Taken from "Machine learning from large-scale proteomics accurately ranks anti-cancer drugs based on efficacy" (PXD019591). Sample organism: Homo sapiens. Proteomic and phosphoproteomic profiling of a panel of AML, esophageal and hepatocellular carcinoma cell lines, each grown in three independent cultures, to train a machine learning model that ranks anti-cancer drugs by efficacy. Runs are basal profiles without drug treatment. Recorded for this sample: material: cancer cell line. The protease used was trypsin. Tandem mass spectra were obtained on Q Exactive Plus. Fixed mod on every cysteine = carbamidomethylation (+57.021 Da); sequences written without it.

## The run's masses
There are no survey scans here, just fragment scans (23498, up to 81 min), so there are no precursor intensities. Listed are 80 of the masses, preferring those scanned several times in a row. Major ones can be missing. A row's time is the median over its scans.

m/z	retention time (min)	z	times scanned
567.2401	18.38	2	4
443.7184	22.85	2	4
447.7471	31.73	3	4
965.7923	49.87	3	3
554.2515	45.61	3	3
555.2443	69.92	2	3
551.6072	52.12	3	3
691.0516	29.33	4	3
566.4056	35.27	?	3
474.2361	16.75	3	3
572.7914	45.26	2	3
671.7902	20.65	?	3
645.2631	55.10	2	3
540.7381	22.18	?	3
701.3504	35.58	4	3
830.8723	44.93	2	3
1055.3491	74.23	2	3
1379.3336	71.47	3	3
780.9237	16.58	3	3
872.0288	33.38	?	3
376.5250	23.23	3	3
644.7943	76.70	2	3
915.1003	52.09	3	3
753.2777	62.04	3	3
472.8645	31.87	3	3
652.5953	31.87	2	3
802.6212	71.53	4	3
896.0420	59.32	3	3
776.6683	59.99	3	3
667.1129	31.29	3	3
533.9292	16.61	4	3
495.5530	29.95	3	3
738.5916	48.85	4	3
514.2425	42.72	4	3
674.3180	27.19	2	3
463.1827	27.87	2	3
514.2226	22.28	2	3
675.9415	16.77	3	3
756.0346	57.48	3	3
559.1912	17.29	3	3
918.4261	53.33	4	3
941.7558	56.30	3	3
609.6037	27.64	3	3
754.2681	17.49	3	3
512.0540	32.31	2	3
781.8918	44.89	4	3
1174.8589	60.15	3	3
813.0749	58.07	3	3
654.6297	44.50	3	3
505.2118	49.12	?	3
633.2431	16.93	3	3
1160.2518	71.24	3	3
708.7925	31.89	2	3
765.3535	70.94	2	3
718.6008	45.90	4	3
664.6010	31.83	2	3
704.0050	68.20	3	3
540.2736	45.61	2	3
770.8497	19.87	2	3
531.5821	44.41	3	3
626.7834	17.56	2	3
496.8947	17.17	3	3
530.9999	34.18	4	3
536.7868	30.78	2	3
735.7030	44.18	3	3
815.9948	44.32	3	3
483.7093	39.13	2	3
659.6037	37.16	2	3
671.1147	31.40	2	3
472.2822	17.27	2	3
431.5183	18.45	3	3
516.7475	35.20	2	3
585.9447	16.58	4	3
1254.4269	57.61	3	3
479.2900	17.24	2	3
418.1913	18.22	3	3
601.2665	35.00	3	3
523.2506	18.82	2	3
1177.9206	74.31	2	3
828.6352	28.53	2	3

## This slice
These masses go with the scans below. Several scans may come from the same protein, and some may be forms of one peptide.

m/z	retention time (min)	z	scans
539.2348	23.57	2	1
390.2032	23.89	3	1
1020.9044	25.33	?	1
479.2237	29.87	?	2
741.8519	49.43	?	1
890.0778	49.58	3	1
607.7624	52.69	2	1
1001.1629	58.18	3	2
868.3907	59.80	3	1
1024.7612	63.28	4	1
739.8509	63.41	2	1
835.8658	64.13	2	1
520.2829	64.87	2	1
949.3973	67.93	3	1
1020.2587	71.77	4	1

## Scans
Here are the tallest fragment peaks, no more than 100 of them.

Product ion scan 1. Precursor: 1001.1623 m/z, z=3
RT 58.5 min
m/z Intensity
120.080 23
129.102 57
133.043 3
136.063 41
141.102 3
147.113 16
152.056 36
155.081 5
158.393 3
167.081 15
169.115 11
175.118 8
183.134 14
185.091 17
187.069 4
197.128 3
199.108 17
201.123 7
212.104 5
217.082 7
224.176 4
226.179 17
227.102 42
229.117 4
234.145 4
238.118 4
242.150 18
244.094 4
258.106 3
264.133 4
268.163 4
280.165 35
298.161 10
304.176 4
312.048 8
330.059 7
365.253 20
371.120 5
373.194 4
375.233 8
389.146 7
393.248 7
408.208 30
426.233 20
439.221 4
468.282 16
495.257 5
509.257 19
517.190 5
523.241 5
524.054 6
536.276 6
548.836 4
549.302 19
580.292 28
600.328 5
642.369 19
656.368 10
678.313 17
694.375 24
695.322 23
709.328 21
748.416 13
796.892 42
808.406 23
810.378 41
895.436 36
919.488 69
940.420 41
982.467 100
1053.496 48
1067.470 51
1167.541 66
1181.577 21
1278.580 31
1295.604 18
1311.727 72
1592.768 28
Fragment annotation: 147.113 is y1 +K, 234.145 is y2 +S, 408.208 is y4 +SS, 509.257 is y5 +T, 580.292 is y6 +A, 695.322 is y7 +D, 808.406 is y8 +L, 895.436 is y9 +S, 982.467 is y10 +S, 1053.496 is y11 +A, 1167.541 is y12 +N, 1295.604 is y13 +Q, 1592.768 is y16 +PSL, 796.892 is y16^2+, 468.282 is b4, 694.375 is b6 +PE, 919.488 is b8 +PQ, 129.102 is y1-H2O, 439.221 is y9-H2O^2+, 1278.580 is y13-NH3, 224.176 is b2-H2O, 1311.727 is b12-H3PO4, 656.368 is b12-H3PO4^2+, 748.416 is b14-H3PO4^2+, 167.081 is int. PS-H2O, 185.091 is int. PS, 187.069 is int. DA, 199.108 is int. PE-CO, 201.123 is int. SL, 227.102 is int. PE, 229.117 is int. LD, 242.150 is int. LQ, 426.233 is int. PSLQ, 678.313 is int. PEPEPQ
Candidate sequences: {"KLPEPEPQPLS(ph)LPSLQNASSLDATSSSK": "99%"}

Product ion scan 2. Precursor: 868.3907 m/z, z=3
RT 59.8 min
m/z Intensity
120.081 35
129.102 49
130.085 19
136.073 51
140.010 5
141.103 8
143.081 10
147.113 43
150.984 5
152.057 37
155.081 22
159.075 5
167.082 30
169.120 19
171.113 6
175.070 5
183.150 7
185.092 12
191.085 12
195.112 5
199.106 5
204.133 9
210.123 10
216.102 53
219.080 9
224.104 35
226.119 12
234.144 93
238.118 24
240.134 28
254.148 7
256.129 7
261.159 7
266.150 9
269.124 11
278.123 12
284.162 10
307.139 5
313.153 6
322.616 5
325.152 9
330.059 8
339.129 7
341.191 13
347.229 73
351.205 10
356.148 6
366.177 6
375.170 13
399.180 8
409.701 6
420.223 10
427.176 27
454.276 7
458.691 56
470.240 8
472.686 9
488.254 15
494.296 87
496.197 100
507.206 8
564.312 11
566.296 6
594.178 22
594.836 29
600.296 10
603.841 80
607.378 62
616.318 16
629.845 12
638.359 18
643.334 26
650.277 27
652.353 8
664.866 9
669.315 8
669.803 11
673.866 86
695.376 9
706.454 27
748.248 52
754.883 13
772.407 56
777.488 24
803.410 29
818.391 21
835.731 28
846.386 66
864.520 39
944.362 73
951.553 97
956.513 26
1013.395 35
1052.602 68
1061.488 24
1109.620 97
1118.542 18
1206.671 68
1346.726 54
Fragment annotation: 147.113 is y1 +K, 234.144 is y2 +S, 347.229 is y3 +L, 494.296 is y4 +F, 607.378 is y5 +L, 706.454 is y6 +V, 777.488 is y7 +A, 864.520 is y8 +S, 951.553 is y9 +S, 1052.602 is y10 +T, 1109.620 is y11 +G, 1206.671 is y12 +P, 603.841 is y12^2+, 219.080 is b2 +SM, 427.176 is b4 +AH, 594.178 is b5 +S(ph), 748.248 is b7 +PG, 944.362 is b9 +PV, 472.686 is b9^2+, 129.102 is y1-H2O, 130.085 is y1-NH3, 594.836 is y12-H2O^2+, 638.359 is y13-H3PO4^2+, 1346.726 is y14-H3PO4, 673.866 is y14-H3PO4^2+, 956.513 is y20-H3PO4^2+, 496.197 is b5-H3PO4, 650.277 is b7-H3PO4, 846.386 is b9-H3PO4, 1013.395 is b10-H2O, 1061.488 is b11-H3PO4, 191.085 is a2, 399.180 is a4, 835.731 is parent-H3PO4^3+, 155.081 is int. PG, 159.075 is int. GT, 171.113 is int. AV, 175.070 is int. SS, 238.118 is int. PGT-H2O, 254.148 is int. GPV, 256.129 is int. PGT, 261.159 is int. LF, 266.150 is int. PVS-H2O, 284.162 is int. PVS, 351.205 is int. PGPV, 566.296 is int. PGPVSQ, 120.081 is Imm-F
Candidate sequences: {"SMAHS(ph)PGPVSQAS(ph)PGTSSAVLFLSK": "98%"}

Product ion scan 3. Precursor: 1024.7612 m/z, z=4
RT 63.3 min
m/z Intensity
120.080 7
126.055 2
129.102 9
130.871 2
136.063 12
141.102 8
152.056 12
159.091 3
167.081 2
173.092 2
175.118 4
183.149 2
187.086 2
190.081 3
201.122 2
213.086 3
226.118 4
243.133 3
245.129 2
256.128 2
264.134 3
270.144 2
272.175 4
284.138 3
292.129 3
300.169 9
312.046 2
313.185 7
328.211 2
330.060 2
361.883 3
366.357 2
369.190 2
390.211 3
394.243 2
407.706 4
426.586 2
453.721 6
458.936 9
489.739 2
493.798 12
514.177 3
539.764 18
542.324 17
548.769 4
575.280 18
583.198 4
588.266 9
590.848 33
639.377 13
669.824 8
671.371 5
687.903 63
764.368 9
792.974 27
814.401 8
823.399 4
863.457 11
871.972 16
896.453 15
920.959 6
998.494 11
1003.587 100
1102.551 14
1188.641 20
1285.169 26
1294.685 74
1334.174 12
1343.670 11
Fragment annotation: 175.118 is y1 +R, 493.798 is y9^2+, 542.324 is y10^2+ +P, 361.883 is y10^3+, 590.848 is y11^2+ +P, 639.377 is y12^2+ +P, 426.586 is y12^3+, 687.903 is y13^2+ +P, 458.936 is y13^3+, 792.974 is y15^2+ +PL, 1003.587 is y19^2+, 292.129 is b2 +QY, 823.399 is b7, 1188.641 is y23-H2O^2+, 1294.685 is y25-H2O^2+, 588.266 is b5-NH3, 264.134 is a2, 173.092 is int. AT, 213.086 is int. PN(deam), 226.118 is int. PQ, 243.133 is int. LE, 514.177 is int. PN(deam)GED, 120.080 is Imm-F
Candidate sequences: {"QYLEAFATATAS(ph)GVPN(deam)GEDSPPQVPLPPPPPPPPRPVAR": "45%", "QYLEAFATATASGVPNGEDS(ph)PPQVPLPPPPPPPPRPVAR selected as M+1": "35%", "another sequence or form": "20%"}

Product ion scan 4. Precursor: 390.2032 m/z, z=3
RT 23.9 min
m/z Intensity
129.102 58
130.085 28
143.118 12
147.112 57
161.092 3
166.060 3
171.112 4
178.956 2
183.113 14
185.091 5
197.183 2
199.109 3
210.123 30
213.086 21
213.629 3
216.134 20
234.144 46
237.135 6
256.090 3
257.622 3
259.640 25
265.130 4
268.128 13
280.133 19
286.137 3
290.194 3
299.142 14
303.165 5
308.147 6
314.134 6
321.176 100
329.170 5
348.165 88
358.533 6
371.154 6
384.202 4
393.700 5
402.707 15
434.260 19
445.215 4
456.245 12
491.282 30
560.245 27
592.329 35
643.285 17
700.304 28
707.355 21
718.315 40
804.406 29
Fragment annotation: 147.112 is y1 +K, 234.144 is y2 +S, 321.176 is y3 +S, 161.092 is y3^2+, 434.260 is y4 +I, 491.282 is y5 +G, 592.329 is y6 +T, 707.355 is y7 +D, 804.406 is y8 +P, 402.707 is y8^2+, 129.102 is y1-H2O, 130.085 is y1-NH3, 216.134 is y2-H2O, 303.165 is y3-H2O, 393.700 is y8-H2O^2+, 210.123 is b2-H2O, 348.165 is b3-NH3, 445.215 is b4-NH3, 560.245 is b5-NH3, 280.133 is b5-H2O^2+, 718.315 is b7-NH3, 384.202 is parent-H2O^3+, 143.118 is int. GI-CO, 171.112 is int. GI, 185.091 is int. PD-CO, 213.086 is int. PD, 237.135 is int. VH, 314.134 is int. PDT, 371.154 is int. PDTG
Candidate sequences: {"QVHPDTGISSK": "99%"}

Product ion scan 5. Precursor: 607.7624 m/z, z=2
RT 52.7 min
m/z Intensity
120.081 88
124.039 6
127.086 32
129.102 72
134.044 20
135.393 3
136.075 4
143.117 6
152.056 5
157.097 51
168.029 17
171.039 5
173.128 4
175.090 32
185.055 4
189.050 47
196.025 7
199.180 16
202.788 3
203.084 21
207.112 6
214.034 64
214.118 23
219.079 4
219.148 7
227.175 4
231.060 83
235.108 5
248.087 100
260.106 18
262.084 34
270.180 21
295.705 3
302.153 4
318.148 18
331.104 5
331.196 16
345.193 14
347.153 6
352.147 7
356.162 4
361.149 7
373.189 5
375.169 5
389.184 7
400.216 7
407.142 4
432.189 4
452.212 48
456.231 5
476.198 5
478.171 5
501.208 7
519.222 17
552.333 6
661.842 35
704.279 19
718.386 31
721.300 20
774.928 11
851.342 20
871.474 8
Fragment annotation: 134.044 is y1 +D, 248.087 is y2 +N, 347.153 is y3 +V, 203.084 is b2 +AM, 260.106 is b3 +G, 373.189 is b4 +I, 721.300 is b7 +M(ox)NS, 231.060 is y2-NH3, 851.342 is b8-NH3, 175.090 is a2, 345.193 is a4, 302.153 is int. MGI, 318.148 is int. GIM(ox), 375.169 is int. IM(ox)N, 432.189 is int. GIM(ox)N, 120.081 is Imm-F
Candidate sequences: {"AMGIM(ox)NSFVND": "98%"}

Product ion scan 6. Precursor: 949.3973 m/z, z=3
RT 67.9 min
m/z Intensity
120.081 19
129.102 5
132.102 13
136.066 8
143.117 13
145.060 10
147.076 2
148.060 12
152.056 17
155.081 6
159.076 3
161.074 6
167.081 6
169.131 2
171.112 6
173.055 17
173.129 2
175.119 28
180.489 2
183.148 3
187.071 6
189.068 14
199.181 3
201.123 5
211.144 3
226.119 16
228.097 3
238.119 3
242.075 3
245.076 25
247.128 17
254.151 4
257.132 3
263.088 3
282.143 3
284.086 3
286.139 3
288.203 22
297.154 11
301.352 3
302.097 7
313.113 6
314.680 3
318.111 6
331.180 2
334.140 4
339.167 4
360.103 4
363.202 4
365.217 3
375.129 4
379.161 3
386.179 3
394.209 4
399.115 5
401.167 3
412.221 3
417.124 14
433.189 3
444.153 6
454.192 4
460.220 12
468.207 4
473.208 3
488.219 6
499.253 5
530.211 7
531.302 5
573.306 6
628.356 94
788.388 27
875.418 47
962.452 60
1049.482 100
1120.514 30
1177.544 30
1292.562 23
Fragment annotation: 175.119 is y1 +R, 288.203 is y2 +L, 531.302 is y4 +GW, 628.356 is y5 +P, 314.680 is y5^2+, 788.388 is y6 +C, 875.418 is y7 +S, 962.452 is y8 +S, 1049.482 is y9 +S, 1120.514 is y10 +A, 1177.544 is y11 +G, 189.068 is b2 +GM, 318.111 is b3 +E, 375.129 is b4 +G, 488.219 is b5 +L, 386.179 is y6-NH3^2+, 473.208 is y8-NH3^2+, 161.074 is a2, 460.220 is a5, 143.117 is int. GL-CO, 155.081 is int. PG, 159.076 is int. AS, 171.112 is int. GL, 187.071 is int. EG
Candidate sequences: {"GMEGLIS(ph)PTEAMGNSNGASSSCPGWLR": "80%", "GMEGLISPTEAMGNS(ph)NGASSSCPGWLR": "5%", "another sequence or form": "15%"}
These differ only in where the modification sits.

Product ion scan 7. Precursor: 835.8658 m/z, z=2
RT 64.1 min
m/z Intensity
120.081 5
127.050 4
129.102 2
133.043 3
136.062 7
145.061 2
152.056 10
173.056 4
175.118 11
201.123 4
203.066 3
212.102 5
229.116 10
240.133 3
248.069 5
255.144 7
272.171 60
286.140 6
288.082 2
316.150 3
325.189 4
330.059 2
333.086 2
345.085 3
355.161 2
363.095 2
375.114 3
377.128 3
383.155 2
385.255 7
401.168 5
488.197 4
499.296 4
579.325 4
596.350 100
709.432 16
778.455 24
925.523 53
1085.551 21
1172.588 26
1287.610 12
Fragment annotation: 175.118 is y1 +R, 272.171 is y2 +P, 385.255 is y3 +I, 499.296 is y4 +N, 596.350 is y5 +P, 709.432 is y6 +L, 173.056 is b2 +GD, 286.140 is b3 +L, 401.168 is b4 +D, 488.197 is b5 +S, 255.144 is y2-NH3, 579.325 is y5-NH3, 778.455 is y7-H3PO4, 925.523 is y8-H3PO4, 1085.551 is y9-H3PO4, 1172.588 is y10-H3PO4, 1287.610 is y11-H3PO4, 383.155 is b4-H2O, 145.061 is a2, 201.123 is int. DL-CO, 203.066 is int. DS, 212.102 is int. PN, 229.116 is int. DL, 248.069 is int. SC, 316.150 is int. LDS, 325.189 is int. LPN, 345.085 is int. DSC-H2O, 363.095 is int. DSC, 120.081 is Imm-F, 133.043 is Imm-C(cam)
Candidate sequences: {"GDLDSCFS(ph)LPNIPR": "99%"}

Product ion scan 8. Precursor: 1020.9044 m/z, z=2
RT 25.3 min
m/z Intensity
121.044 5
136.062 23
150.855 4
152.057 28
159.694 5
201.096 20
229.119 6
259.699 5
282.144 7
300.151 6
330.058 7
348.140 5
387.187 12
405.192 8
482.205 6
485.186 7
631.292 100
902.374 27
Fragment annotation: 405.192 is y3 +EEK, 631.292 is y5 +PE, 229.119 is b2 +EV, 300.151 is b3 +A, 387.187 is y3-H2O, 902.374 is y8-H3PO4, 282.144 is b3-H2O, 485.186 is int. PEEE
Candidate sequences: {"EVAENQQNQS(ph)SDPEEEK": "50%", "EVAENQQNQSS(ph)DPEEEK": "40%"}
These differ only in where the modification sits.

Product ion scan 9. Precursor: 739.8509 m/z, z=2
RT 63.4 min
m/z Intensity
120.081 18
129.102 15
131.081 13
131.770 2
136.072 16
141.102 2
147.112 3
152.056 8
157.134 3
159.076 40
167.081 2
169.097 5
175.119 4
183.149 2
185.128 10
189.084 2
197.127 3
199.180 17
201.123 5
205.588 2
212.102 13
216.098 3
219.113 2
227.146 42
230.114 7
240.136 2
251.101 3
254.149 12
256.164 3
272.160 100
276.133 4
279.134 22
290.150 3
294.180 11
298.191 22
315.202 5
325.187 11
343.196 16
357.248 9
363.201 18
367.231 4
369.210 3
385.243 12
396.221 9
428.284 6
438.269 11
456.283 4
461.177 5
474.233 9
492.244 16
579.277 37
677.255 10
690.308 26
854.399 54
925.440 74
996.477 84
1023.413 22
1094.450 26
Fragment annotation: 147.112 is y1 +K, 294.180 is y2 +F, 461.177 is y3 +S(ph), 677.255 is y5 +SE, 1023.413 is y8 +AFQ, 1094.450 is y9 +A, 159.076 is b2 +SA, 272.160 is b3 +L, 385.243 is b4 +L, 456.283 is b5 +A, 129.102 is y1-H2O, 363.201 is y3-H3PO4, 492.244 is y4-H3PO4, 579.277 is y5-H3PO4, 854.399 is y7-H3PO4, 925.440 is y8-H3PO4, 996.477 is y9-H3PO4, 254.149 is b3-H2O, 367.231 is b4-H2O, 438.269 is b5-H2O, 131.081 is a2, 357.248 is a4, 428.284 is a5, 157.134 is int. AL-CO, 185.128 is int. AL, 216.098 is int. QS, 219.113 is int. AF, 256.164 is int. LAA, 276.133 is int. FQ, 290.150 is int. AAF, 120.081 is Imm-F
Candidate sequences: {"SALLAAFQSES(ph)FK": "99%"}

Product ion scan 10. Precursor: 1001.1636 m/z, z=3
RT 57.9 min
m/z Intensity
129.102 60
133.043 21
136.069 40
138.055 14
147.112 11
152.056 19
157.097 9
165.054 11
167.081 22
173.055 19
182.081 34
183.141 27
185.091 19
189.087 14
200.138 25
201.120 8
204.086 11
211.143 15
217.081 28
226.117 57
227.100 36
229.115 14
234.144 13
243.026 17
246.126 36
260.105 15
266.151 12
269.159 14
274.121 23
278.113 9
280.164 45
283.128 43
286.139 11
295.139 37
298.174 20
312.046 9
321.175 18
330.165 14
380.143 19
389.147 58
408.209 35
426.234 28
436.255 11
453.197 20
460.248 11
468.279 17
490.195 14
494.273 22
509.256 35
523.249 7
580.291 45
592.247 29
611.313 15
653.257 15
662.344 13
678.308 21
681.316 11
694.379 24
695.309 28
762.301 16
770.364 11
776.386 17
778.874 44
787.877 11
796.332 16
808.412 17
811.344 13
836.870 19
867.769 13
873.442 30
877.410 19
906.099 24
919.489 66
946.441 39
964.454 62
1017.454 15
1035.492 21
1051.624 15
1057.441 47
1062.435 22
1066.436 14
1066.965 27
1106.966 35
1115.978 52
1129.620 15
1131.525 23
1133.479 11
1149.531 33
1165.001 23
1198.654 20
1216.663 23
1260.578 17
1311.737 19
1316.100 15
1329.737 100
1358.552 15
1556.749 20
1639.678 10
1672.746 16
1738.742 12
Same precursor as scan 1. A modification may sit on another residue here, which would move the fragments between the two sites. Shared peaks include scan 1's b8, y1, y2, y4, y5, y6, y7 and y8.
Fragment annotation: 147.112 is y1 +K, 234.144 is y2 +S, 321.175 is y3 +S, 408.209 is y4 +S, 509.256 is y5 +T, 580.291 is y6 +A, 695.309 is y7 +D, 808.412 is y8 +L, 1062.435 is y10 +SS(ph), 1133.479 is y11 +A, 1672.746 is y16, 836.870 is y16^2+, 468.279 is b4, 694.379 is b6 +PE, 919.489 is b8 +PQ, 460.248 is b8^2+, 1129.620 is b10 +PL, 1216.663 is b11 +S, 1329.737 is b12 +L, 129.102 is y1-H2O, 246.126 is y5-H2O^2+, 877.410 is y9-H3PO4, 964.454 is y10-H3PO4, 1035.492 is y11-H3PO4, 1149.531 is y12-H3PO4, 1358.552 is y13-NH3, 787.877 is y16-H3PO4^2+, 1198.654 is b11-H2O, 1311.737 is b12-H2O, 280.164 is int. PLS-H2O, 298.174 is int. PLS, 426.234 is int. QPLS, 436.255 is int. PQPL, 453.197 is int. PEPE, 611.313 is int. PSLQNA, 678.308 is int. PEPEPQ
Candidate sequences: {"KLPEPEPQPLSLPSLQNASS(ph)LDATSSSK": "90%", "KLPEPEPQPLSLPSLQNAS(ph)SLDATSSSK": "5%"}
These differ only in where the modification sits.

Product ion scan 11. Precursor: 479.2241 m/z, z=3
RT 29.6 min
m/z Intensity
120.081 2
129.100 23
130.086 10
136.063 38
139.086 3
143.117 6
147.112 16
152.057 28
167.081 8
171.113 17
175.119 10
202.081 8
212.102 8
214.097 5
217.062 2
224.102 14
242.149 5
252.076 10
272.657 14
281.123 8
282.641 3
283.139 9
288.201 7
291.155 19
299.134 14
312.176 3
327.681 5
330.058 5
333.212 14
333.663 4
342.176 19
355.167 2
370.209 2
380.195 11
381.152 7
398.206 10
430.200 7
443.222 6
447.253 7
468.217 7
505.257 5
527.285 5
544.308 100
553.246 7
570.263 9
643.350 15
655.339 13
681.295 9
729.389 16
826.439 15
Fragment annotation: 147.112 is y1 +K, 333.212 is y3 +SV, 447.253 is y4 +N, 544.308 is y5 +P, 272.657 is y5^2+, 729.389 is y7 +GQ, 826.439 is y8 +P, 171.113 is b2 +LG, 242.149 is b3 +A, 443.222 is b5 +SN, 129.100 is y1-H2O, 130.086 is y1-NH3, 527.285 is y5-NH3, 655.339 is y6-NH3, 327.681 is y6-H2O^2+, 505.257 is y10-H3PO4^2+, 143.117 is a2, 202.081 is int. SN, 212.102 is int. PN, 281.123 is int. PNS-H2O, 283.139 is int. PGQ, 299.134 is int. PNS, 380.195 is int. PGQP
Candidate sequences: {"LGASNS(ph)PGQPNSVK": "98%"}

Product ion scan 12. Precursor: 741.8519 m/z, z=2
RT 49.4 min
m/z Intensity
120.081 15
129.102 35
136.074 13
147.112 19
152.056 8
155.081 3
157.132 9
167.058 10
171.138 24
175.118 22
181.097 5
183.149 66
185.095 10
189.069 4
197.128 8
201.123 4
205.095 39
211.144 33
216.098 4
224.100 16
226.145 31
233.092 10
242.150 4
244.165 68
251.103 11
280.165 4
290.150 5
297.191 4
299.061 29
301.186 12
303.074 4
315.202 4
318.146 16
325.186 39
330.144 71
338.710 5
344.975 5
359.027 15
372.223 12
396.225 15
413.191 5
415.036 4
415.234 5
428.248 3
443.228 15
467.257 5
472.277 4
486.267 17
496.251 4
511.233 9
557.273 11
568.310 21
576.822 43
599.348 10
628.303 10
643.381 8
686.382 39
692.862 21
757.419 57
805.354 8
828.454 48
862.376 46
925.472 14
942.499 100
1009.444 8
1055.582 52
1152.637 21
Fragment annotation: 147.112 is y1 +K, 244.165 is y2 +P, 315.202 is y3 +A, 372.223 is y4 +G, 486.267 is y5 +N, 599.348 is y6 +L, 686.382 is y7 +S, 757.419 is y8 +A, 828.454 is y9 +A, 942.499 is y10 +N, 1055.582 is y11 +L, 1152.637 is y12 +P, 576.822 is y12^2+, 129.102 is y1-H2O, 297.191 is y3-H2O, 925.472 is y10-NH3, 568.310 is y12-NH3^2+, 233.092 is b2-H3PO4, 330.144 is b3-H3PO4, 443.228 is b4-H3PO4, 557.273 is b5-H3PO4, 628.303 is b6-H3PO4, 303.074 is a2, 692.862 is parent-H3PO4^2+, 183.149 is int. PL-CO, 201.123 is int. SL, 211.144 is int. PL, 325.186 is int. PLN, 396.225 is int. PLNA, 136.074 is Imm-Y
Candidate sequences: {"S(ph)YPLNAASLNGAPK": "99%"}

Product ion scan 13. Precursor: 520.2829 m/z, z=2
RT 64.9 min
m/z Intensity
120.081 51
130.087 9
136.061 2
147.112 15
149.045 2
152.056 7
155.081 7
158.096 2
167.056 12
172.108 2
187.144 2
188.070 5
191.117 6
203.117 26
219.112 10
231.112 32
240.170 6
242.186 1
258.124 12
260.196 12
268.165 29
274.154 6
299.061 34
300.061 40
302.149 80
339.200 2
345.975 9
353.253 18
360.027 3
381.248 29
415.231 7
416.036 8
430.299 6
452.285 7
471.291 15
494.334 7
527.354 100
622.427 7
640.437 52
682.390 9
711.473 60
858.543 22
Fragment annotation: 147.112 is y1 +K, 260.196 is y2 +I, 430.299 is y4 +GI, 527.354 is y5 +P, 640.437 is y6 +L, 711.473 is y7 +A, 858.543 is y8 +F, 130.087 is y1-NH3, 242.186 is y2-H2O, 231.112 is b2-H3PO4, 302.149 is b3-H3PO4, 415.231 is b4-H3PO4, 682.390 is b7-H3PO4, 471.291 is parent-H3PO4^2+, 155.081 is int. PG, 191.117 is int. FA-CO, 219.112 is int. FA, 268.165 is int. LPG, 339.200 is int. ALPG, 381.248 is int. LPGI, 120.081 is Imm-F
Candidate sequences: {"T(ph)FALPGIIK": "99%"}

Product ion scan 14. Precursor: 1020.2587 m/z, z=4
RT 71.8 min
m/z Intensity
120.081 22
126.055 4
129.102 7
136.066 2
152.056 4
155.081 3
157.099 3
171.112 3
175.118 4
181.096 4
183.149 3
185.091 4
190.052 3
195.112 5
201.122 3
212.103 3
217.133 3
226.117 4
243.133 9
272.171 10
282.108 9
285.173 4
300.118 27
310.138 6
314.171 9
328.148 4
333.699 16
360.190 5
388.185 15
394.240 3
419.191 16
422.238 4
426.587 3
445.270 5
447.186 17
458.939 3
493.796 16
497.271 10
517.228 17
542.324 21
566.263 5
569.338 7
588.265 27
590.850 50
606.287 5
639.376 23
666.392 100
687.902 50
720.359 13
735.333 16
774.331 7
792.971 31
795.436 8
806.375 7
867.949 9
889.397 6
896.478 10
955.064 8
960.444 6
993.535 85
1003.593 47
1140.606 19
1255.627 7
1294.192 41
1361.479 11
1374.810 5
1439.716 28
Fragment annotation: 175.118 is y1 +R, 445.270 is y8^2+, 493.796 is y9^2+ +P, 542.324 is y10^2+ +P, 590.850 is y11^2+ +P, 394.240 is y11^3+, 639.376 is y12^2+ +P, 426.587 is y12^3+, 1374.810 is y13 +P, 687.902 is y13^2+, 458.939 is y13^3+, 792.971 is y15^2+ +PL, 955.064 is y18^2+ +PQV, 1003.593 is y19^2+ +P, 388.185 is b3 +(pyro)-QYL, 517.228 is b4 +E, 588.265 is b5 +A, 735.333 is b6 +F, 806.375 is b7 +A, 1294.192 is y25-H3PO4^2+, 960.444 is b9-H2O, 360.190 is a3, 171.112 is int. VA, 195.112 is int. PP, 212.103 is int. PN, 226.117 is int. PQ, 243.133 is int. LE, 314.171 is int. LEA, 419.191 is int. EAFA, 422.238 is int. PPQV, 120.081 is Imm-F
Candidate sequences: {"(pyro)-QYLEAFATATASGVPNGEDS(ph)PPQVPLPPPPPPPPRPVAR": "85%", "another sequence or form": "15%"}

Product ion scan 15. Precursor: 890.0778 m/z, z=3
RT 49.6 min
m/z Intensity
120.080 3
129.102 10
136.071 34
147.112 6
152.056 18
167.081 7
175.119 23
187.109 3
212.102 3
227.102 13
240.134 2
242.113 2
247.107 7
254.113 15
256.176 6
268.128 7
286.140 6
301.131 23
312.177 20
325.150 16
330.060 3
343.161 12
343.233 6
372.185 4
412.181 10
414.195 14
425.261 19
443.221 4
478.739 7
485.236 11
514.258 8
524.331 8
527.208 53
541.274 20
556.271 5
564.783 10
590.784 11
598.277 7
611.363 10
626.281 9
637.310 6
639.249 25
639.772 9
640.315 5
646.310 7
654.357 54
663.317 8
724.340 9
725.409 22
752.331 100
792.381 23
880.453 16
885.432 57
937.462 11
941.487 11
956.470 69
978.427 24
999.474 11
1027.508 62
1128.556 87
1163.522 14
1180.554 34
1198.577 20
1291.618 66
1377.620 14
Fragment annotation: 175.119 is y1 +R, 312.177 is y2 +H, 425.261 is y3 +I, 524.331 is y4 +V, 611.363 is y5 +S, 725.409 is y6 +N, 885.432 is y7 +C, 443.221 is y7^2+, 956.470 is y8 +A, 478.739 is y8^2+, 1027.508 is y9 +A, 514.258 is y9^2+, 1128.556 is y10 +T, 564.783 is y10^2+, 1291.618 is y11 +Y, 646.310 is y11^2+, 256.176 is b2 +RV, 639.249 is b5 +S(ph)TD, 752.331 is b6 +L, 978.427 is b8 +PE, 639.772 is b11^2+ +GQD, 556.271 is y10-NH3^2+, 637.310 is y11-H2O^2+, 120.080 is b2-NH3^2+, 541.274 is b5-H3PO4, 654.357 is b6-H3PO4, 880.453 is b8-H3PO4, 937.462 is b9-H3PO4, 1180.554 is b11-H3PO4, 590.784 is b11-H3PO4^2+, 640.315 is b12-H3PO4^2+, 1198.577 is b22-H3PO4^2+, 724.340 is a6, 187.109 is int. SV, 227.102 is int. PE, 343.161 is int. QDV, 412.181 is int. PEGQ, 527.208 is int. PEGQD, 626.281 is int. PEGQDV
Candidate sequences: {"RVS(ph)TDLPEGQDVYTAACNSVIHR": "65%", "RVST(ph)DLPEGQDVYTAACNSVIHR": "30%"}
These differ only in where the modification sits.

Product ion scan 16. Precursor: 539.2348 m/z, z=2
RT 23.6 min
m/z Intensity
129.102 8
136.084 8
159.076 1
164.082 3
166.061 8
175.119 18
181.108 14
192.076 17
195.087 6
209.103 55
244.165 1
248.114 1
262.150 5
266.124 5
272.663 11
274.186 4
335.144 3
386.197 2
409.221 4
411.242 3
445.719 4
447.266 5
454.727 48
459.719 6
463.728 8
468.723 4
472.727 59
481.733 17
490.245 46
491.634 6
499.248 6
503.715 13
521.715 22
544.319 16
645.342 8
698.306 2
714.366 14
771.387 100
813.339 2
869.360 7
Fragment annotation: 175.119 is y1 +R, 274.186 is y2 +V, 411.242 is y3 +H, 645.342 is y5 +FS, 869.360 is y7 +GS(ph), 503.715 is y8^2+ +H, 209.103 is b2 +AH, 266.124 is b3 +G, 714.366 is y6-H3PO4, 771.387 is y7-H3PO4, 386.197 is y7-H3PO4^2+, 454.727 is y8-H3PO4^2+, 248.114 is b3-H2O, 335.144 is b4-H3PO4, 181.108 is a2, 490.245 is parent-H3PO4^2+, 195.087 is int. HG
Candidate sequences: {"AHGS(ph)FSHVR": "98%"}

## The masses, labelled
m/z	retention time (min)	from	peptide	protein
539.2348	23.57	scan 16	AHGS(ph)FSHVR	EHBP1L1
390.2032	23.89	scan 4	QVHPDTGISSK	H2BC5 (or a close relative)
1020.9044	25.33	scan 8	EVAENQQNQS(ph)SDPEEEK (site uncertain)	EPB41L2
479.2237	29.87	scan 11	LGASNS(ph)PGQPNSVK	RBM25
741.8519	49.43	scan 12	S(ph)YPLNAASLNGAPK	ADGRA2
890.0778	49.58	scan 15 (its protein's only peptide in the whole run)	RVS(ph)TDLPEGQDVYTAACNSVIHR (site uncertain)	HERC1 (rests on one peptide)
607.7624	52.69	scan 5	AMGIM(ox)NSFVND	H2BC5 (or a close relative)
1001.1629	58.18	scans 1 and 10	KLPEPEPQPLS(ph)LPSLQNASSLDATSSSK	DENND1C
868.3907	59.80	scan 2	SMAHS(ph)PGPVSQAS(ph)PGTSSAVLFLSK	MICAL1
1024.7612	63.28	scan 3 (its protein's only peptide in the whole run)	QYLEAFATATAS(ph)GVPN(deam)GEDSPPQVPLPPPPPPPPRPVAR (only a guess)	ZBTB7B, if the peptide is right (rests on one peptide)
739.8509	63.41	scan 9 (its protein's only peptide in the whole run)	SALLAAFQSES(ph)FK	DOP1B (rests on one peptide)
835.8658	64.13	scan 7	GDLDSCFS(ph)LPNIPR	DENND1C
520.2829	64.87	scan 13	T(ph)FALPGIIK	FCHO2
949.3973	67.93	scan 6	GMEGLIS(ph)PTEAMGNSNGASSSCPGWLR (site uncertain)	NEK9
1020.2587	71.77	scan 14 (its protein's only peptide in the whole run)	(pyro)-QYLEAFATATASGVPNGEDS(ph)PPQVPLPPPPPPPPRPVAR	ZBTB7B (rests on one peptide)

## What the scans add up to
- Scans 1, 7 and 10: 2 peptides of DENN domain-containing protein 1C (DENND1C, Q8IV53). These scans cover residues 589-602 and 609-636 of its 801 residues.
- Scans 4 and 5: 2 peptides of Histone H2B type 1-D (H2BC5, P58876). These scans cover residues 48-69 of its 126 residues. Each could also come from a close relative.